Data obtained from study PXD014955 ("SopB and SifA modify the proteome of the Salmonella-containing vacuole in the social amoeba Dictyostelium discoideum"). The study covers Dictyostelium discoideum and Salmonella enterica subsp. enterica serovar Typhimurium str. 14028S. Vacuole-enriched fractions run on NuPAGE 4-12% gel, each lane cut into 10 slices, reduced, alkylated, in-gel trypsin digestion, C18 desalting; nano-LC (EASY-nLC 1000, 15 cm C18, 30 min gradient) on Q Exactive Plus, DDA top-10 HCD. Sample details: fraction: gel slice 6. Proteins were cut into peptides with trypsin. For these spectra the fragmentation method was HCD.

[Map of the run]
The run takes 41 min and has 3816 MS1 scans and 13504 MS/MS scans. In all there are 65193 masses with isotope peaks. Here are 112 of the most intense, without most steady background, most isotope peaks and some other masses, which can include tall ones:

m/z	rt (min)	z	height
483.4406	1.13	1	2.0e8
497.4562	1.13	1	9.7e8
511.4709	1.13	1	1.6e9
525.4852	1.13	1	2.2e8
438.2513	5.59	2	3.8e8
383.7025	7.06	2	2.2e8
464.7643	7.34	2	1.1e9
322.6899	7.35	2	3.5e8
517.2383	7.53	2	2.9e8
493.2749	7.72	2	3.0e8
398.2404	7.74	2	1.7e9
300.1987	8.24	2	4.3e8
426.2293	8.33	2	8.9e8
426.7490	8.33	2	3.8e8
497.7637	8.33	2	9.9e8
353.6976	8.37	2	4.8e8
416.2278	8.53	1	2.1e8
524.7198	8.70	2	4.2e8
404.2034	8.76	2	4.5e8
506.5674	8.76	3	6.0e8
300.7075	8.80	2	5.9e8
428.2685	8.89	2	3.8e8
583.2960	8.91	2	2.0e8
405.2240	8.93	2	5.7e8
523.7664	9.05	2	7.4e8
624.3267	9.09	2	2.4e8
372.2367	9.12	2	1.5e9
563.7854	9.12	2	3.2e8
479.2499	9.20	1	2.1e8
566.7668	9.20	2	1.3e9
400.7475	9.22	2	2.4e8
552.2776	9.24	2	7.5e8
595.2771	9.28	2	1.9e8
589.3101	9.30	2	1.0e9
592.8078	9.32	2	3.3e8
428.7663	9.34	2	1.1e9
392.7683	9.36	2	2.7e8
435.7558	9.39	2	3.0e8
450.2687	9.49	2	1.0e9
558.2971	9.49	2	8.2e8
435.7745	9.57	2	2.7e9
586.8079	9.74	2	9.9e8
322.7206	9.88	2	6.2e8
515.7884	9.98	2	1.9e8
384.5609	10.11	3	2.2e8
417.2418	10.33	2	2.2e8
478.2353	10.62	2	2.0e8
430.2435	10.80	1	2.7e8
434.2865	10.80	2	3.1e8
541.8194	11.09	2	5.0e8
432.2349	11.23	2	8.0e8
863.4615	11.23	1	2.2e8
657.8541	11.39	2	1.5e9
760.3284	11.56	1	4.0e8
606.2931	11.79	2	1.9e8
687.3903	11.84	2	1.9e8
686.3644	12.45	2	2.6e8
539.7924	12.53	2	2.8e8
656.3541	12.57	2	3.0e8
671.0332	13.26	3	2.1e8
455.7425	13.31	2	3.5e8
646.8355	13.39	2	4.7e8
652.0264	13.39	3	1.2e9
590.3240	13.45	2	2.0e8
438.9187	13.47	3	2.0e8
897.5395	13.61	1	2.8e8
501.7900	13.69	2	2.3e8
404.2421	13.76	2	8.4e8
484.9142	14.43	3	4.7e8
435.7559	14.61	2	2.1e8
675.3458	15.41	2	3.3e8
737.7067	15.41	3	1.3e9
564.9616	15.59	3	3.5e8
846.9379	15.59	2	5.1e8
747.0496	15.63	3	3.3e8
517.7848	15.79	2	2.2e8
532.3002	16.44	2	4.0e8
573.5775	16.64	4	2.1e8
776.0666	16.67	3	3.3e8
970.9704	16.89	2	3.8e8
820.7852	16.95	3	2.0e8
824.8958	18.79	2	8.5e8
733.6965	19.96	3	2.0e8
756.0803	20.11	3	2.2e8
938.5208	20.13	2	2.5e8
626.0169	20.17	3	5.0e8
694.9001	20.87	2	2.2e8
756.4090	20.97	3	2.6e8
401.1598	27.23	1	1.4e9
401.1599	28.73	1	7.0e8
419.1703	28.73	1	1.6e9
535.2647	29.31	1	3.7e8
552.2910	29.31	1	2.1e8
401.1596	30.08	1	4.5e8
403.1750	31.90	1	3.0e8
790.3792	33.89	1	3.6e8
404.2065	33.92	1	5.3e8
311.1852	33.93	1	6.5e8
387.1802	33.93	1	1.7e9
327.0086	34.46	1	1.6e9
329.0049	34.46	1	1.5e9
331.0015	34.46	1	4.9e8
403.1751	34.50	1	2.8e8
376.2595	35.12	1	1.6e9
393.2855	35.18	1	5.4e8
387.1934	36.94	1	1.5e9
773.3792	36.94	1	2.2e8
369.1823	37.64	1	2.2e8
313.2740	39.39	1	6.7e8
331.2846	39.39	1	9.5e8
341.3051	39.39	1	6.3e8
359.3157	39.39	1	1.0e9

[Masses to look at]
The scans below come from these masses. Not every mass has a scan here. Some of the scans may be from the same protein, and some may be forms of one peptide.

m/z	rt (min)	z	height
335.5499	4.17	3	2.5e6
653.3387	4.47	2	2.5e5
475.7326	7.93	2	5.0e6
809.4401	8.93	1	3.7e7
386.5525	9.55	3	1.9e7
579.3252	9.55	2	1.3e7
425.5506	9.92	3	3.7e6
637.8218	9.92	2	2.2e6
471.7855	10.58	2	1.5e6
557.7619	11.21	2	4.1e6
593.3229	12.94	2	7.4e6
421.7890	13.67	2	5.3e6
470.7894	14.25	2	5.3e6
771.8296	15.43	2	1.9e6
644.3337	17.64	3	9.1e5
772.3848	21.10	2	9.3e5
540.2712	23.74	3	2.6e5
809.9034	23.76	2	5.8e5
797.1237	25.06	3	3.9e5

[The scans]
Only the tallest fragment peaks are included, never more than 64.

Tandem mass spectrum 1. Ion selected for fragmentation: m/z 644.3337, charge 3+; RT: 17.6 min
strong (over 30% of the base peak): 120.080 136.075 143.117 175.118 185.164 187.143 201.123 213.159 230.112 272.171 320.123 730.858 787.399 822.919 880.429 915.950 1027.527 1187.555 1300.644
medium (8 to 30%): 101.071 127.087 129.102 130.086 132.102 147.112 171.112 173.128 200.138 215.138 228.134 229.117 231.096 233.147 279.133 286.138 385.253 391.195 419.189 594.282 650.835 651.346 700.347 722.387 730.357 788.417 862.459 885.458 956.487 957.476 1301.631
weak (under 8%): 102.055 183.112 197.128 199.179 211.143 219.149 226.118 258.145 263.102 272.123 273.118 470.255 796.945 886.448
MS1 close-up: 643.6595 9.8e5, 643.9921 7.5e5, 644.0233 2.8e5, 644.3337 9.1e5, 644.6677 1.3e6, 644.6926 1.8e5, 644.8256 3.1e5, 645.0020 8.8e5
Interpretation: IVGDFVLC(+57.02)AAYAHELPR
Estimated probability: 99%
Close rivals: -
From: Large ribosomal subunit protein uL18 (rpl5, Q54XX3)
Interpreted peaks: [(175.118, "y1"), (272.171, "y2"), (385.253, "y3"), (651.346, "y5"), (722.387, "y6"), (885.458, "y7"), (956.487, "y8"), (1027.527, "y9"), (1187.555, "y10"), (594.282, "y10^2"), (1300.644, "y11"), (650.835, "y11^2"), (213.159, "b2"), (886.448, "b8-H2O"), (957.476, "b9-H2O"), (700.347, "b13-H2O^2"), (185.164, "a2"), (211.143, "int. LP"), (263.102, "int. DF"), (272.123, "int. VGD"), (320.123, "int. GDF"), (419.189, "int. VGDF"), (102.055, "imm. E"), (120.080, "imm. F"), (136.075, "imm. Y")]

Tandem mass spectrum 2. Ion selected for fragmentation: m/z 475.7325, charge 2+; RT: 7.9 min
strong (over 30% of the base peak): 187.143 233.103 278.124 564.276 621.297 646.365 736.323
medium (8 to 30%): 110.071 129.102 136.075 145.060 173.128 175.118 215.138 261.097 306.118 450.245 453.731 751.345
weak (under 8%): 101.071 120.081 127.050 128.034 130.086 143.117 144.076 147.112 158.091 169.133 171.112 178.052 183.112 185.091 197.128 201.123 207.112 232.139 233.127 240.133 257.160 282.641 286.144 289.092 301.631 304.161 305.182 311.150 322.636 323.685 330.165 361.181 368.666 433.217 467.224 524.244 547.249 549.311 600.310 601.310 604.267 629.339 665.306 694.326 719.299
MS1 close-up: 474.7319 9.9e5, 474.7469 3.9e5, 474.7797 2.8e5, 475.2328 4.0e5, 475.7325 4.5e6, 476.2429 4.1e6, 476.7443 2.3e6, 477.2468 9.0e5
Interpretation: TLDPYE(+57.02)R
Estimated probability: 60%
Close rivals: TLD(+57.02)PYER (10%)
Same sequence; the site is what is uncertain.
From: rRNA 2'-O-methyltransferase fibrillarin (fbl, Q55CW0), if the peptide is right
Interpreted peaks, taking the likeliest candidate: [(175.118, "y1"), (361.181, "y2"), (524.244, "y3"), (621.297, "y4"), (311.150, "y4^2"), (736.323, "y5"), (368.666, "y5^2"), (215.138, "b2"), (330.165, "b3"), (158.091, "y1-NH3"), (604.267, "y4-NH3"), (719.299, "y5-NH3"), (197.128, "b2-H2O"), (187.143, "a2"), (136.075, "imm. Y")]

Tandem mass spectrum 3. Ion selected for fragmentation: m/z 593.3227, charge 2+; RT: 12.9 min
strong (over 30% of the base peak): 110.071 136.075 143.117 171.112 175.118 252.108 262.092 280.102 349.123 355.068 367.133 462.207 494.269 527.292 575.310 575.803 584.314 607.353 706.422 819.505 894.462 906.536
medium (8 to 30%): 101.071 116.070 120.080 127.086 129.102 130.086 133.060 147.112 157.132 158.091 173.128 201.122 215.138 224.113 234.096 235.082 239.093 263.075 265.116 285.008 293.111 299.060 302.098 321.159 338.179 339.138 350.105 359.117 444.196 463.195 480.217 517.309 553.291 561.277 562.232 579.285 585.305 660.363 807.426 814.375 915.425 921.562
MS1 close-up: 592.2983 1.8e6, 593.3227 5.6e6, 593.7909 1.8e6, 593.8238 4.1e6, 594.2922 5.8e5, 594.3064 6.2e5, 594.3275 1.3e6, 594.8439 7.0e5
Interpretation: (+27.99)-NHSLVIGVYR
Estimated probability: 90%
Close rivals: -
From: rRNA 2'-O-methyltransferase fibrillarin (fbl, Q55CW0)
Interpreted peaks: [(175.118, "y1"), (338.179, "y2"), (494.269, "y4"), (607.353, "y5"), (706.422, "y6"), (819.505, "y7"), (906.536, "y8"), (280.102, "b2"), (367.133, "b3"), (480.217, "b4"), (579.285, "b5"), (158.091, "y1-NH3"), (262.092, "b2-H2O"), (263.075, "b2-NH3"), (349.123, "b3-H2O"), (350.105, "b3-NH3"), (462.207, "b4-H2O"), (463.195, "b4-NH3"), (561.277, "b5-H2O"), (252.108, "a2"), (339.138, "a3"), (584.314, "precursor-H2O^2"), (143.117, "int. IG-CO"), (171.112, "int. IG"), (173.128, "int. SL-CO"), (201.122, "int. SL"), (110.071, "imm. H"), (136.075, "imm. Y")]

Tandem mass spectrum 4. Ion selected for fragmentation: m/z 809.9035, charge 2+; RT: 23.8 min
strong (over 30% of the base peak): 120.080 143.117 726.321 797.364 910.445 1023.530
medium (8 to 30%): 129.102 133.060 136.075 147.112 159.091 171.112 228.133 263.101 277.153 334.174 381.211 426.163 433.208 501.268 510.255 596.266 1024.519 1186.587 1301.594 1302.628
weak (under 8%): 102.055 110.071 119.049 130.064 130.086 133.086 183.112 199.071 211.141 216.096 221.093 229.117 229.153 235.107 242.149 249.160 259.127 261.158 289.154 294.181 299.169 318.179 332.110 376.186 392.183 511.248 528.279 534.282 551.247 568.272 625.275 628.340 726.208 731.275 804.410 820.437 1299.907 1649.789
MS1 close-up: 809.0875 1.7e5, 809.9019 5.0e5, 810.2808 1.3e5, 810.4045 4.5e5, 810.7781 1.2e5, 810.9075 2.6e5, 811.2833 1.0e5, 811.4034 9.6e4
Interpretation: GLFDYLIATDESFK
Estimated probability: 99%
Close rivals: -
From: Probable ATP-dependent RNA helicase ddx56 (ddx56, Q54VF1)
Interpreted peaks: [(147.112, "y1"), (294.181, "y2"), (381.211, "y3"), (510.255, "y4"), (625.275, "y5"), (726.321, "y6"), (797.364, "y7"), (910.445, "y8"), (1023.530, "y9"), (1186.587, "y10"), (171.112, "b2"), (318.179, "b3"), (433.208, "b4"), (596.266, "b5"), (129.102, "y1-H2O"), (130.086, "y1-NH3"), (277.153, "y2-NH3"), (143.117, "a2"), (568.272, "a5"), (235.107, "int. SF"), (261.158, "int. LF"), (263.101, "int. FD"), (376.186, "int. LFD"), (426.163, "int. FDY"), (102.055, "imm. E"), (120.080, "imm. F"), (136.075, "imm. Y")]

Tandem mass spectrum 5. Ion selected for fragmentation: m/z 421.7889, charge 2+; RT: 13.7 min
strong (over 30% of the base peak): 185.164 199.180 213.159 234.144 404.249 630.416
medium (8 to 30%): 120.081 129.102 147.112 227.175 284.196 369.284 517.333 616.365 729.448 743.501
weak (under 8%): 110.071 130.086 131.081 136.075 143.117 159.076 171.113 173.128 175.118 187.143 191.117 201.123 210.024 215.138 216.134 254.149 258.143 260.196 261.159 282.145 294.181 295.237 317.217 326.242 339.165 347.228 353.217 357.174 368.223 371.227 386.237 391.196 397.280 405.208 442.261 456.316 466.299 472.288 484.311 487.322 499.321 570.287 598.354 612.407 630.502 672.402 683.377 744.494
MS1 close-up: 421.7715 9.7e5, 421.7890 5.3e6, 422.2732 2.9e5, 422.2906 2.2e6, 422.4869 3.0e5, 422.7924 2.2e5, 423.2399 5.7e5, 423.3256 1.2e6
Interpretation: VILLGLSK
Estimated probability: 98%
Close rivals: -
From: J domain-containing protein (DDB_G0272636, Q556G9)
Interpreted peaks: [(147.112, "y1"), (234.144, "y2"), (347.228, "y3"), (404.249, "y4"), (517.333, "y5"), (630.416, "y6"), (743.501, "y7"), (213.159, "b2"), (326.242, "b3"), (129.102, "y1-H2O"), (130.086, "y1-NH3"), (216.134, "y2-H2O"), (386.237, "y4-H2O"), (499.321, "y5-H2O"), (612.407, "y6-H2O"), (185.164, "a2"), (143.117, "int. LG-CO"), (171.113, "int. LG"), (173.128, "int. LS-CO"), (199.180, "int. IL-CO"), (201.123, "int. LS"), (227.175, "int. IL"), (258.143, "int. GLS"), (284.196, "int. LLG"), (371.227, "int. LGLS"), (397.280, "int. ILLG")]

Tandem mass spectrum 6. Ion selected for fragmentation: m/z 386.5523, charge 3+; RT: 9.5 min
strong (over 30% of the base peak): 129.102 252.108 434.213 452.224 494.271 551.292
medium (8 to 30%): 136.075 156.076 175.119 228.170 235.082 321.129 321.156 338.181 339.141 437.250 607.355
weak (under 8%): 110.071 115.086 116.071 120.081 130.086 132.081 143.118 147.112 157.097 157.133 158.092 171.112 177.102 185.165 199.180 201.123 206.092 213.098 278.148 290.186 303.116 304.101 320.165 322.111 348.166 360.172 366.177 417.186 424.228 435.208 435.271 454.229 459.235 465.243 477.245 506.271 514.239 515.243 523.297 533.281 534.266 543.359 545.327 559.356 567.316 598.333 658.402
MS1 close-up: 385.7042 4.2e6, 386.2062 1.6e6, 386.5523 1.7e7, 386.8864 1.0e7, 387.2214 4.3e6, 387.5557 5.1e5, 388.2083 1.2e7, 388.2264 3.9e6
Against scan 3, this peptide measures about 28.00 Da lighter. The peaks in common include scan 3's y1, y2, y4 and y5. Moved by the same mass: that scan's b2 to 252.108, b3 to 339.141, b4 to 452.224, b5 to 551.292.
Interpretation: NHSLVIGVYR
Estimated probability: 99%
Close rivals: -
From: rRNA 2'-O-methyltransferase fibrillarin (fbl, Q55CW0)
Interpreted peaks: [(175.119, "y1"), (338.181, "y2"), (437.250, "y3"), (494.271, "y4"), (607.355, "y5"), (252.108, "b2"), (339.141, "b3"), (452.224, "b4"), (551.292, "b5"), (158.092, "y1-NH3"), (321.156, "y2-NH3"), (477.245, "y4-NH3"), (235.082, "b2-NH3"), (321.129, "b3-H2O"), (322.111, "b3-NH3"), (434.213, "b4-H2O"), (533.281, "b5-H2O"), (534.266, "b5-NH3"), (424.228, "a4"), (523.297, "a5"), (129.102, "int. GV-CO"), (143.118, "int. IG-CO"), (157.097, "int. GV"), (171.112, "int. IG"), (201.123, "int. SL"), (110.071, "imm. H"), (136.075, "imm. Y")]

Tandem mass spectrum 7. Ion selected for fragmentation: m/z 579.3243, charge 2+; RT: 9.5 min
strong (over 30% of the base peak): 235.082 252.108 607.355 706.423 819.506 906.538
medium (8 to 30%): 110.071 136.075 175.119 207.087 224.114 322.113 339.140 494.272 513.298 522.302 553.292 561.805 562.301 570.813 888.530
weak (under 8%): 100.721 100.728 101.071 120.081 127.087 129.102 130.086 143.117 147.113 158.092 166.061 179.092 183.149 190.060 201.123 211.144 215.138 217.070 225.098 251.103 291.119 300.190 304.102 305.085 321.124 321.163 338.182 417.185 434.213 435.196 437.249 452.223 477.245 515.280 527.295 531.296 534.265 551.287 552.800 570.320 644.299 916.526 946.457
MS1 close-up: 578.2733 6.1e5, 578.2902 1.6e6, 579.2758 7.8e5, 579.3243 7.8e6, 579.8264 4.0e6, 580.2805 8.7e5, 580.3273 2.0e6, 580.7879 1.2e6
The same neutral mass as scan 6, in a different charge state and at about the same time. Shared peaks include that scan's b3, b4, b5, y1, y2, y3, y4 and y5.
Interpretation: NHSLVIGVYR
Estimated probability: 99%
Close rivals: -
From: rRNA 2'-O-methyltransferase fibrillarin (fbl, Q55CW0)
Interpreted peaks: [(175.119, "y1"), (338.182, "y2"), (437.249, "y3"), (494.272, "y4"), (607.355, "y5"), (706.423, "y6"), (819.506, "y7"), (906.538, "y8"), (522.302, "y9^2"), (252.108, "b2"), (339.140, "b3"), (452.223, "b4"), (551.287, "b5"), (158.092, "y1-NH3"), (477.245, "y4-NH3"), (888.530, "y8-H2O"), (513.298, "y9-H2O^2"), (235.082, "b2-NH3"), (322.113, "b3-NH3"), (434.213, "b4-H2O"), (435.196, "b4-NH3"), (534.265, "b5-NH3"), (224.114, "a2"), (570.320, "precursor-H2O^2"), (570.813, "precursor-NH3^2"), (201.123, "int. SL"), (207.087, "int. HS-H2O"), (225.098, "int. HS"), (300.190, "int. SLV"), (110.071, "imm. H"), (136.075, "imm. Y")]

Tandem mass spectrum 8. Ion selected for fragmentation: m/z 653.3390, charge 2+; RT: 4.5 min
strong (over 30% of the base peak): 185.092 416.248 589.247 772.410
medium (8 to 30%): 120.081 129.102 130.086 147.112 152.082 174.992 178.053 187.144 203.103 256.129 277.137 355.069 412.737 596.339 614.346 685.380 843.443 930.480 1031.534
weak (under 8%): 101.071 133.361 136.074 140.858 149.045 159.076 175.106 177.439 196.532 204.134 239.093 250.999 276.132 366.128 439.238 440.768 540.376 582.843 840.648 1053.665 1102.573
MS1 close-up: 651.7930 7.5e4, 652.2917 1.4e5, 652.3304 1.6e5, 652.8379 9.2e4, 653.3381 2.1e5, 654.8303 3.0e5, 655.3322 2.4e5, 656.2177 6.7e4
Interpretation: TTATSASAPTPATK with an M+1 precursor
Estimated probability: 99%
Close rivals: -
From: Uncharacterized protein (DDB_G0275541, Q8MMQ1)
Interpreted peaks: [(147.112, "y1"), (416.248, "y4"), (614.346, "y6"), (685.380, "y7"), (772.410, "y8"), (843.443, "y9"), (930.480, "y10"), (1031.534, "y11"), (1102.573, "y12"), (203.103, "b2"), (129.102, "y1-H2O"), (130.086, "y1-NH3"), (596.339, "y6-H2O"), (185.092, "b2-H2O"), (256.129, "b3-H2O"), (175.106, "a2"), (159.076, "int. SA")]

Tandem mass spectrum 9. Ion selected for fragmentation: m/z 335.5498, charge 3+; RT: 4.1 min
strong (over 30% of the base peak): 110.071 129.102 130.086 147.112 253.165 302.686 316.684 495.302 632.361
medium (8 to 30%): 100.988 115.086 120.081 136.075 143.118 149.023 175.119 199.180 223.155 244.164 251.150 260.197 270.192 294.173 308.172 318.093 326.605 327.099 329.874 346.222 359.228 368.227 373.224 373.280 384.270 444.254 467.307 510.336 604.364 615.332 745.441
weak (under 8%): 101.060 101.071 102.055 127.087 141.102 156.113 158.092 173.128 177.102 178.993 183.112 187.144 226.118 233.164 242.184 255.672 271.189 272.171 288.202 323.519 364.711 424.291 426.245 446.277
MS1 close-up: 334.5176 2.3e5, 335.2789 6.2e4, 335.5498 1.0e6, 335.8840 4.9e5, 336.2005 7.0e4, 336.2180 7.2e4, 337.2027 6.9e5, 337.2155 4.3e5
Interpretation: LRPQHLLK
Estimated probability: 99%
Close rivals: -
From: rRNA 2'-O-methyltransferase fibrillarin (fbl, Q55CW0)
Interpreted peaks: [(147.112, "y1"), (260.197, "y2"), (373.280, "y3"), (187.144, "y3^2"), (510.336, "y4"), (255.672, "y4^2"), (368.227, "y6^2"), (446.277, "y7^2"), (270.192, "b2"), (495.302, "b4"), (632.361, "b5"), (316.684, "b5^2"), (745.441, "b6"), (373.224, "b6^2"), (129.102, "y1-H2O"), (130.086, "y1-NH3"), (242.184, "y2-H2O"), (253.165, "b2-NH3"), (127.087, "b2-NH3^2"), (175.119, "b3-H2O^2"), (615.332, "b5-NH3"), (308.172, "b5-NH3^2"), (364.711, "b6-NH3^2"), (467.307, "a4"), (604.364, "a5"), (329.874, "precursor-NH3^3"), (223.155, "int. HL-CO"), (226.118, "int. PQ"), (251.150, "int. HL"), (101.071, "imm. Q"), (110.071, "imm. H")]

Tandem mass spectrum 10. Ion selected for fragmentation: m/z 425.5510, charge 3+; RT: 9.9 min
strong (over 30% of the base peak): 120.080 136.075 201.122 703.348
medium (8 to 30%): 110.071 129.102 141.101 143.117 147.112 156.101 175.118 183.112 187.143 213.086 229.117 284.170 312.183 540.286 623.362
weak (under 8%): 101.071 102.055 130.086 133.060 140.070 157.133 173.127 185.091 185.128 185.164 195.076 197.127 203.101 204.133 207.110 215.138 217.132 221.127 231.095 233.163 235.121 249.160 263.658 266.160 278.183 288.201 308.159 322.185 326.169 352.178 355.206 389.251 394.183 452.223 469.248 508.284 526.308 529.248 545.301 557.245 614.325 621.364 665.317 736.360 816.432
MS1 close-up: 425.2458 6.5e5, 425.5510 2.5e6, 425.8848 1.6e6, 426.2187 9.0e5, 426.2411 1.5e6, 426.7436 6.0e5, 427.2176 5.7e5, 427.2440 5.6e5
Interpretation: DIETIYANAHK
Estimated probability: 99%
Close rivals: -
From: Large ribosomal subunit protein uL18 (rpl5, Q54XX3)
Interpreted peaks: [(147.112, "y1"), (284.170, "y2"), (355.206, "y3"), (469.248, "y4"), (540.286, "y5"), (703.348, "y6"), (352.178, "y6^2"), (816.432, "y7"), (229.117, "b2"), (129.102, "y1-H2O"), (130.086, "y1-NH3"), (266.160, "y2-H2O"), (452.223, "y4-NH3"), (201.122, "a2"), (187.143, "int. TI-CO"), (197.127, "int. TI-H2O"), (203.101, "int. ET-CO"), (213.086, "int. ET-H2O"), (215.138, "int. TI"), (231.095, "int. ET"), (394.183, "int. ANAH"), (102.055, "imm. E"), (110.071, "imm. H"), (136.075, "imm. Y")]

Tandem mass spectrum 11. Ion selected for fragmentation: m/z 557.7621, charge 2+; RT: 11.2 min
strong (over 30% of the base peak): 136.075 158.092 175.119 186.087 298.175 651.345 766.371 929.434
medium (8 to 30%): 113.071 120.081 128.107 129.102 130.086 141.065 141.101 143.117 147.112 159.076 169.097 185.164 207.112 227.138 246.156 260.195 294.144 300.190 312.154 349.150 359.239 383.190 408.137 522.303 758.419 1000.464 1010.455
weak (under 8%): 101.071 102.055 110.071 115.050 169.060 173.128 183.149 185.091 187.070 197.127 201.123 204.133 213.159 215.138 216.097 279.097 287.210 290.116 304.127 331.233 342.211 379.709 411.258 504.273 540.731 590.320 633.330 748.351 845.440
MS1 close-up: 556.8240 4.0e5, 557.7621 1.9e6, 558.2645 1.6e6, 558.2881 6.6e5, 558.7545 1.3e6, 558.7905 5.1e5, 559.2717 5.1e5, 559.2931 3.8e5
Interpretation: NAYDEYLAR
Estimated probability: 99%
Close rivals: -
From: J domain-containing protein (DDB_G0272636, Q556G9)
Interpreted peaks: [(175.119, "y1"), (246.156, "y2"), (359.239, "y3"), (522.303, "y4"), (651.345, "y5"), (766.371, "y6"), (929.434, "y7"), (1000.464, "y8"), (186.087, "b2"), (349.150, "b3"), (342.211, "y3-NH3"), (633.330, "y5-H2O"), (169.060, "b2-NH3"), (158.092, "a2"), (279.097, "int. YD"), (408.137, "int. YDE"), (102.055, "imm. E"), (136.075, "imm. Y")]

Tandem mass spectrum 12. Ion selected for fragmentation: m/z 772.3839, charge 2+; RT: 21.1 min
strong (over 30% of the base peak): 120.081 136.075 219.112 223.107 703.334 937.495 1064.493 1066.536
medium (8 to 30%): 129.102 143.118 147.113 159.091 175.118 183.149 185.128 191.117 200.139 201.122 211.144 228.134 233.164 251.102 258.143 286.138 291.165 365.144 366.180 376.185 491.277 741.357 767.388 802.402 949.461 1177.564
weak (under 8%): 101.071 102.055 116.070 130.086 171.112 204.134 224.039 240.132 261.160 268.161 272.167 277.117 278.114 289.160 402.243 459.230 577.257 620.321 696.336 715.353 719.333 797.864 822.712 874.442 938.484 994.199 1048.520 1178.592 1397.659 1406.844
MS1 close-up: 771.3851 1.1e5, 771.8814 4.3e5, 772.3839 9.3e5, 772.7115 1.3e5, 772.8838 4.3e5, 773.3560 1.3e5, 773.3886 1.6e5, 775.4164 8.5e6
Interpretation: FAFIDFVGEDINR with an M+1 precursor
Estimated probability: 99%
Close rivals: -
From: Coactosin (DDB_G0277615, Q75JY8)
Interpreted peaks: [(175.118, "y1"), (289.160, "y2"), (402.243, "y3"), (703.334, "y6"), (802.402, "y7"), (949.461, "y8"), (1064.493, "y9"), (219.112, "b2"), (366.180, "b3"), (741.357, "b6"), (191.117, "a2"), (286.138, "int. VGE"), (376.185, "int. FID"), (102.055, "imm. E"), (120.081, "imm. F")]

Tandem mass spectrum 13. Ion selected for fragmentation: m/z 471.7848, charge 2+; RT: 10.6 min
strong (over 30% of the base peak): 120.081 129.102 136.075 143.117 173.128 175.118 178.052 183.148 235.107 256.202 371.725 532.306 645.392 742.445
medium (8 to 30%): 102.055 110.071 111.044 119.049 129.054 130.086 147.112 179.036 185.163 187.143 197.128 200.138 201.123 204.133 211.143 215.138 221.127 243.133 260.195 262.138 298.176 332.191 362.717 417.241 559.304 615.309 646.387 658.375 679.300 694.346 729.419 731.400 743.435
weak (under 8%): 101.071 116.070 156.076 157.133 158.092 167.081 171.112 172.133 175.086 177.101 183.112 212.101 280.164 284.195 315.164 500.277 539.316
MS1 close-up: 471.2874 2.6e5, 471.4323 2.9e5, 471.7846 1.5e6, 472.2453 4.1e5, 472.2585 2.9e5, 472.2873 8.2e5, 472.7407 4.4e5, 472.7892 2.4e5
Interpretation: SIPLSLQGK
Estimated probability: 90%
Close rivals: -
From: Probable ATP-dependent RNA helicase ddx56 (ddx56, Q54VF1)
Interpreted peaks: [(147.112, "y1"), (204.133, "y2"), (332.191, "y3"), (532.306, "y5"), (645.392, "y6"), (742.445, "y7"), (371.725, "y7^2"), (201.123, "b2"), (298.176, "b3"), (129.102, "y1-H2O"), (130.086, "y1-NH3"), (315.164, "y3-NH3"), (362.717, "y7-H2O^2"), (183.112, "b2-H2O"), (280.164, "b3-H2O"), (173.128, "a2"), (539.316, "int. PLSLQ"), (101.071, "imm. Q")]

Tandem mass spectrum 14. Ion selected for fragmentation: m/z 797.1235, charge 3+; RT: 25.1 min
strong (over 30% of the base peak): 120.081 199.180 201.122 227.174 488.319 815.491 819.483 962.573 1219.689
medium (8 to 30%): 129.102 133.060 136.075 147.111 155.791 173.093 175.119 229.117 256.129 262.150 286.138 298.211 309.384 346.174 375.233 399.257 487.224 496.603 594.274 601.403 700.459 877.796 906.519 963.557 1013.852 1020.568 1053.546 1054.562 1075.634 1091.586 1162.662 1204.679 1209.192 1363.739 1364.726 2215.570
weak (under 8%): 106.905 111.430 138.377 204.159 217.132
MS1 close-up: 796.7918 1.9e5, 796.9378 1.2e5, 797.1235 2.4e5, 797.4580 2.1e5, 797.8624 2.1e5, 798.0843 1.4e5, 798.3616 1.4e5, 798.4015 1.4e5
Interpretation: LLATPFQNVSILANSPFTLTIK with an M+1 precursor
Estimated probability: 90%
Close rivals: -
From: J domain-containing protein (DDB_G0272636, Q556G9)
Interpreted peaks: [(147.111, "y1"), (819.483, "y7"), (906.519, "y8"), (1020.568, "y9"), (1091.586, "y10"), (1204.679, "y11"), (227.174, "b2"), (298.211, "b3"), (399.257, "b4"), (129.102, "y1-H2O"), (1053.546, "b10-H2O"), (1054.562, "b10-NH3"), (199.180, "a2"), (346.174, "int. TPF"), (487.224, "int. PFQN"), (120.081, "imm. F")]

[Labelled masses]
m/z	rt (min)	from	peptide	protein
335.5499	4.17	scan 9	LRPQHLLK	fbl
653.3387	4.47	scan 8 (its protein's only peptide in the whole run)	TTATSASAPTPATK with an M+1 precursor	Uncharacterized protein (Q8MMQ1) (rests on one peptide)
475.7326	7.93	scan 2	TLDPYE(+57.02)R (uncertain)	fbl, if the peptide is right
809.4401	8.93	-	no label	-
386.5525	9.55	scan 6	NHSLVIGVYR	fbl
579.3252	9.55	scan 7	NHSLVIGVYR	fbl
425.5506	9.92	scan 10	DIETIYANAHK	rpl5
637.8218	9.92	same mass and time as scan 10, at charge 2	DIETIYANAHK	rpl5
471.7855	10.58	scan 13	SIPLSLQGK	ddx56
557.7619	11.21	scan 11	NAYDEYLAR	J domain-containing protein (Q556G9)
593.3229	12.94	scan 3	(+27.99)-NHSLVIGVYR	fbl
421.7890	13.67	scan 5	VILLGLSK	J domain-containing protein (Q556G9)
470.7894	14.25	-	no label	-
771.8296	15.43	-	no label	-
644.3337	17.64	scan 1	IVGDFVLC(+57.02)AAYAHELPR	rpl5
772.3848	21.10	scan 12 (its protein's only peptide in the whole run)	FAFIDFVGEDINR with an M+1 precursor	Coactosin (Q75JY8) (rests on one peptide)
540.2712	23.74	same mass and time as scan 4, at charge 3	GLFDYLIATDESFK	ddx56
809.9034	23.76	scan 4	GLFDYLIATDESFK	ddx56
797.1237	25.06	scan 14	LLATPFQNVSILANSPFTLTIK with an M+1 precursor	J domain-containing protein (Q556G9)

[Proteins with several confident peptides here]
- Scans 1 and 10: 2 peptides of Large ribosomal subunit protein uL18 (rpl5, Q54XX3). These scans cover residues 69-85 and 235-245 of its 292 residues.
- Scans 3, 6, 7 and 9: 2 peptides of rRNA 2'-O-methyltransferase fibrillarin (fbl, Q55CW0). These scans cover residues 303-310 and 318-327 of its 334 residues. Scan 2 may belong here too.
- Scans 4 and 13: 2 peptides of Probable ATP-dependent RNA helicase ddx56 (ddx56, Q54VF1). These scans cover residues 53-61 and 319-332 of its 685 residues.
- Scans 5, 11 and 14: 3 peptides of J domain-containing protein (DDB_G0272636, Q556G9). These scans cover residues 75-83, 109-130 and 166-173 of its 406 residues.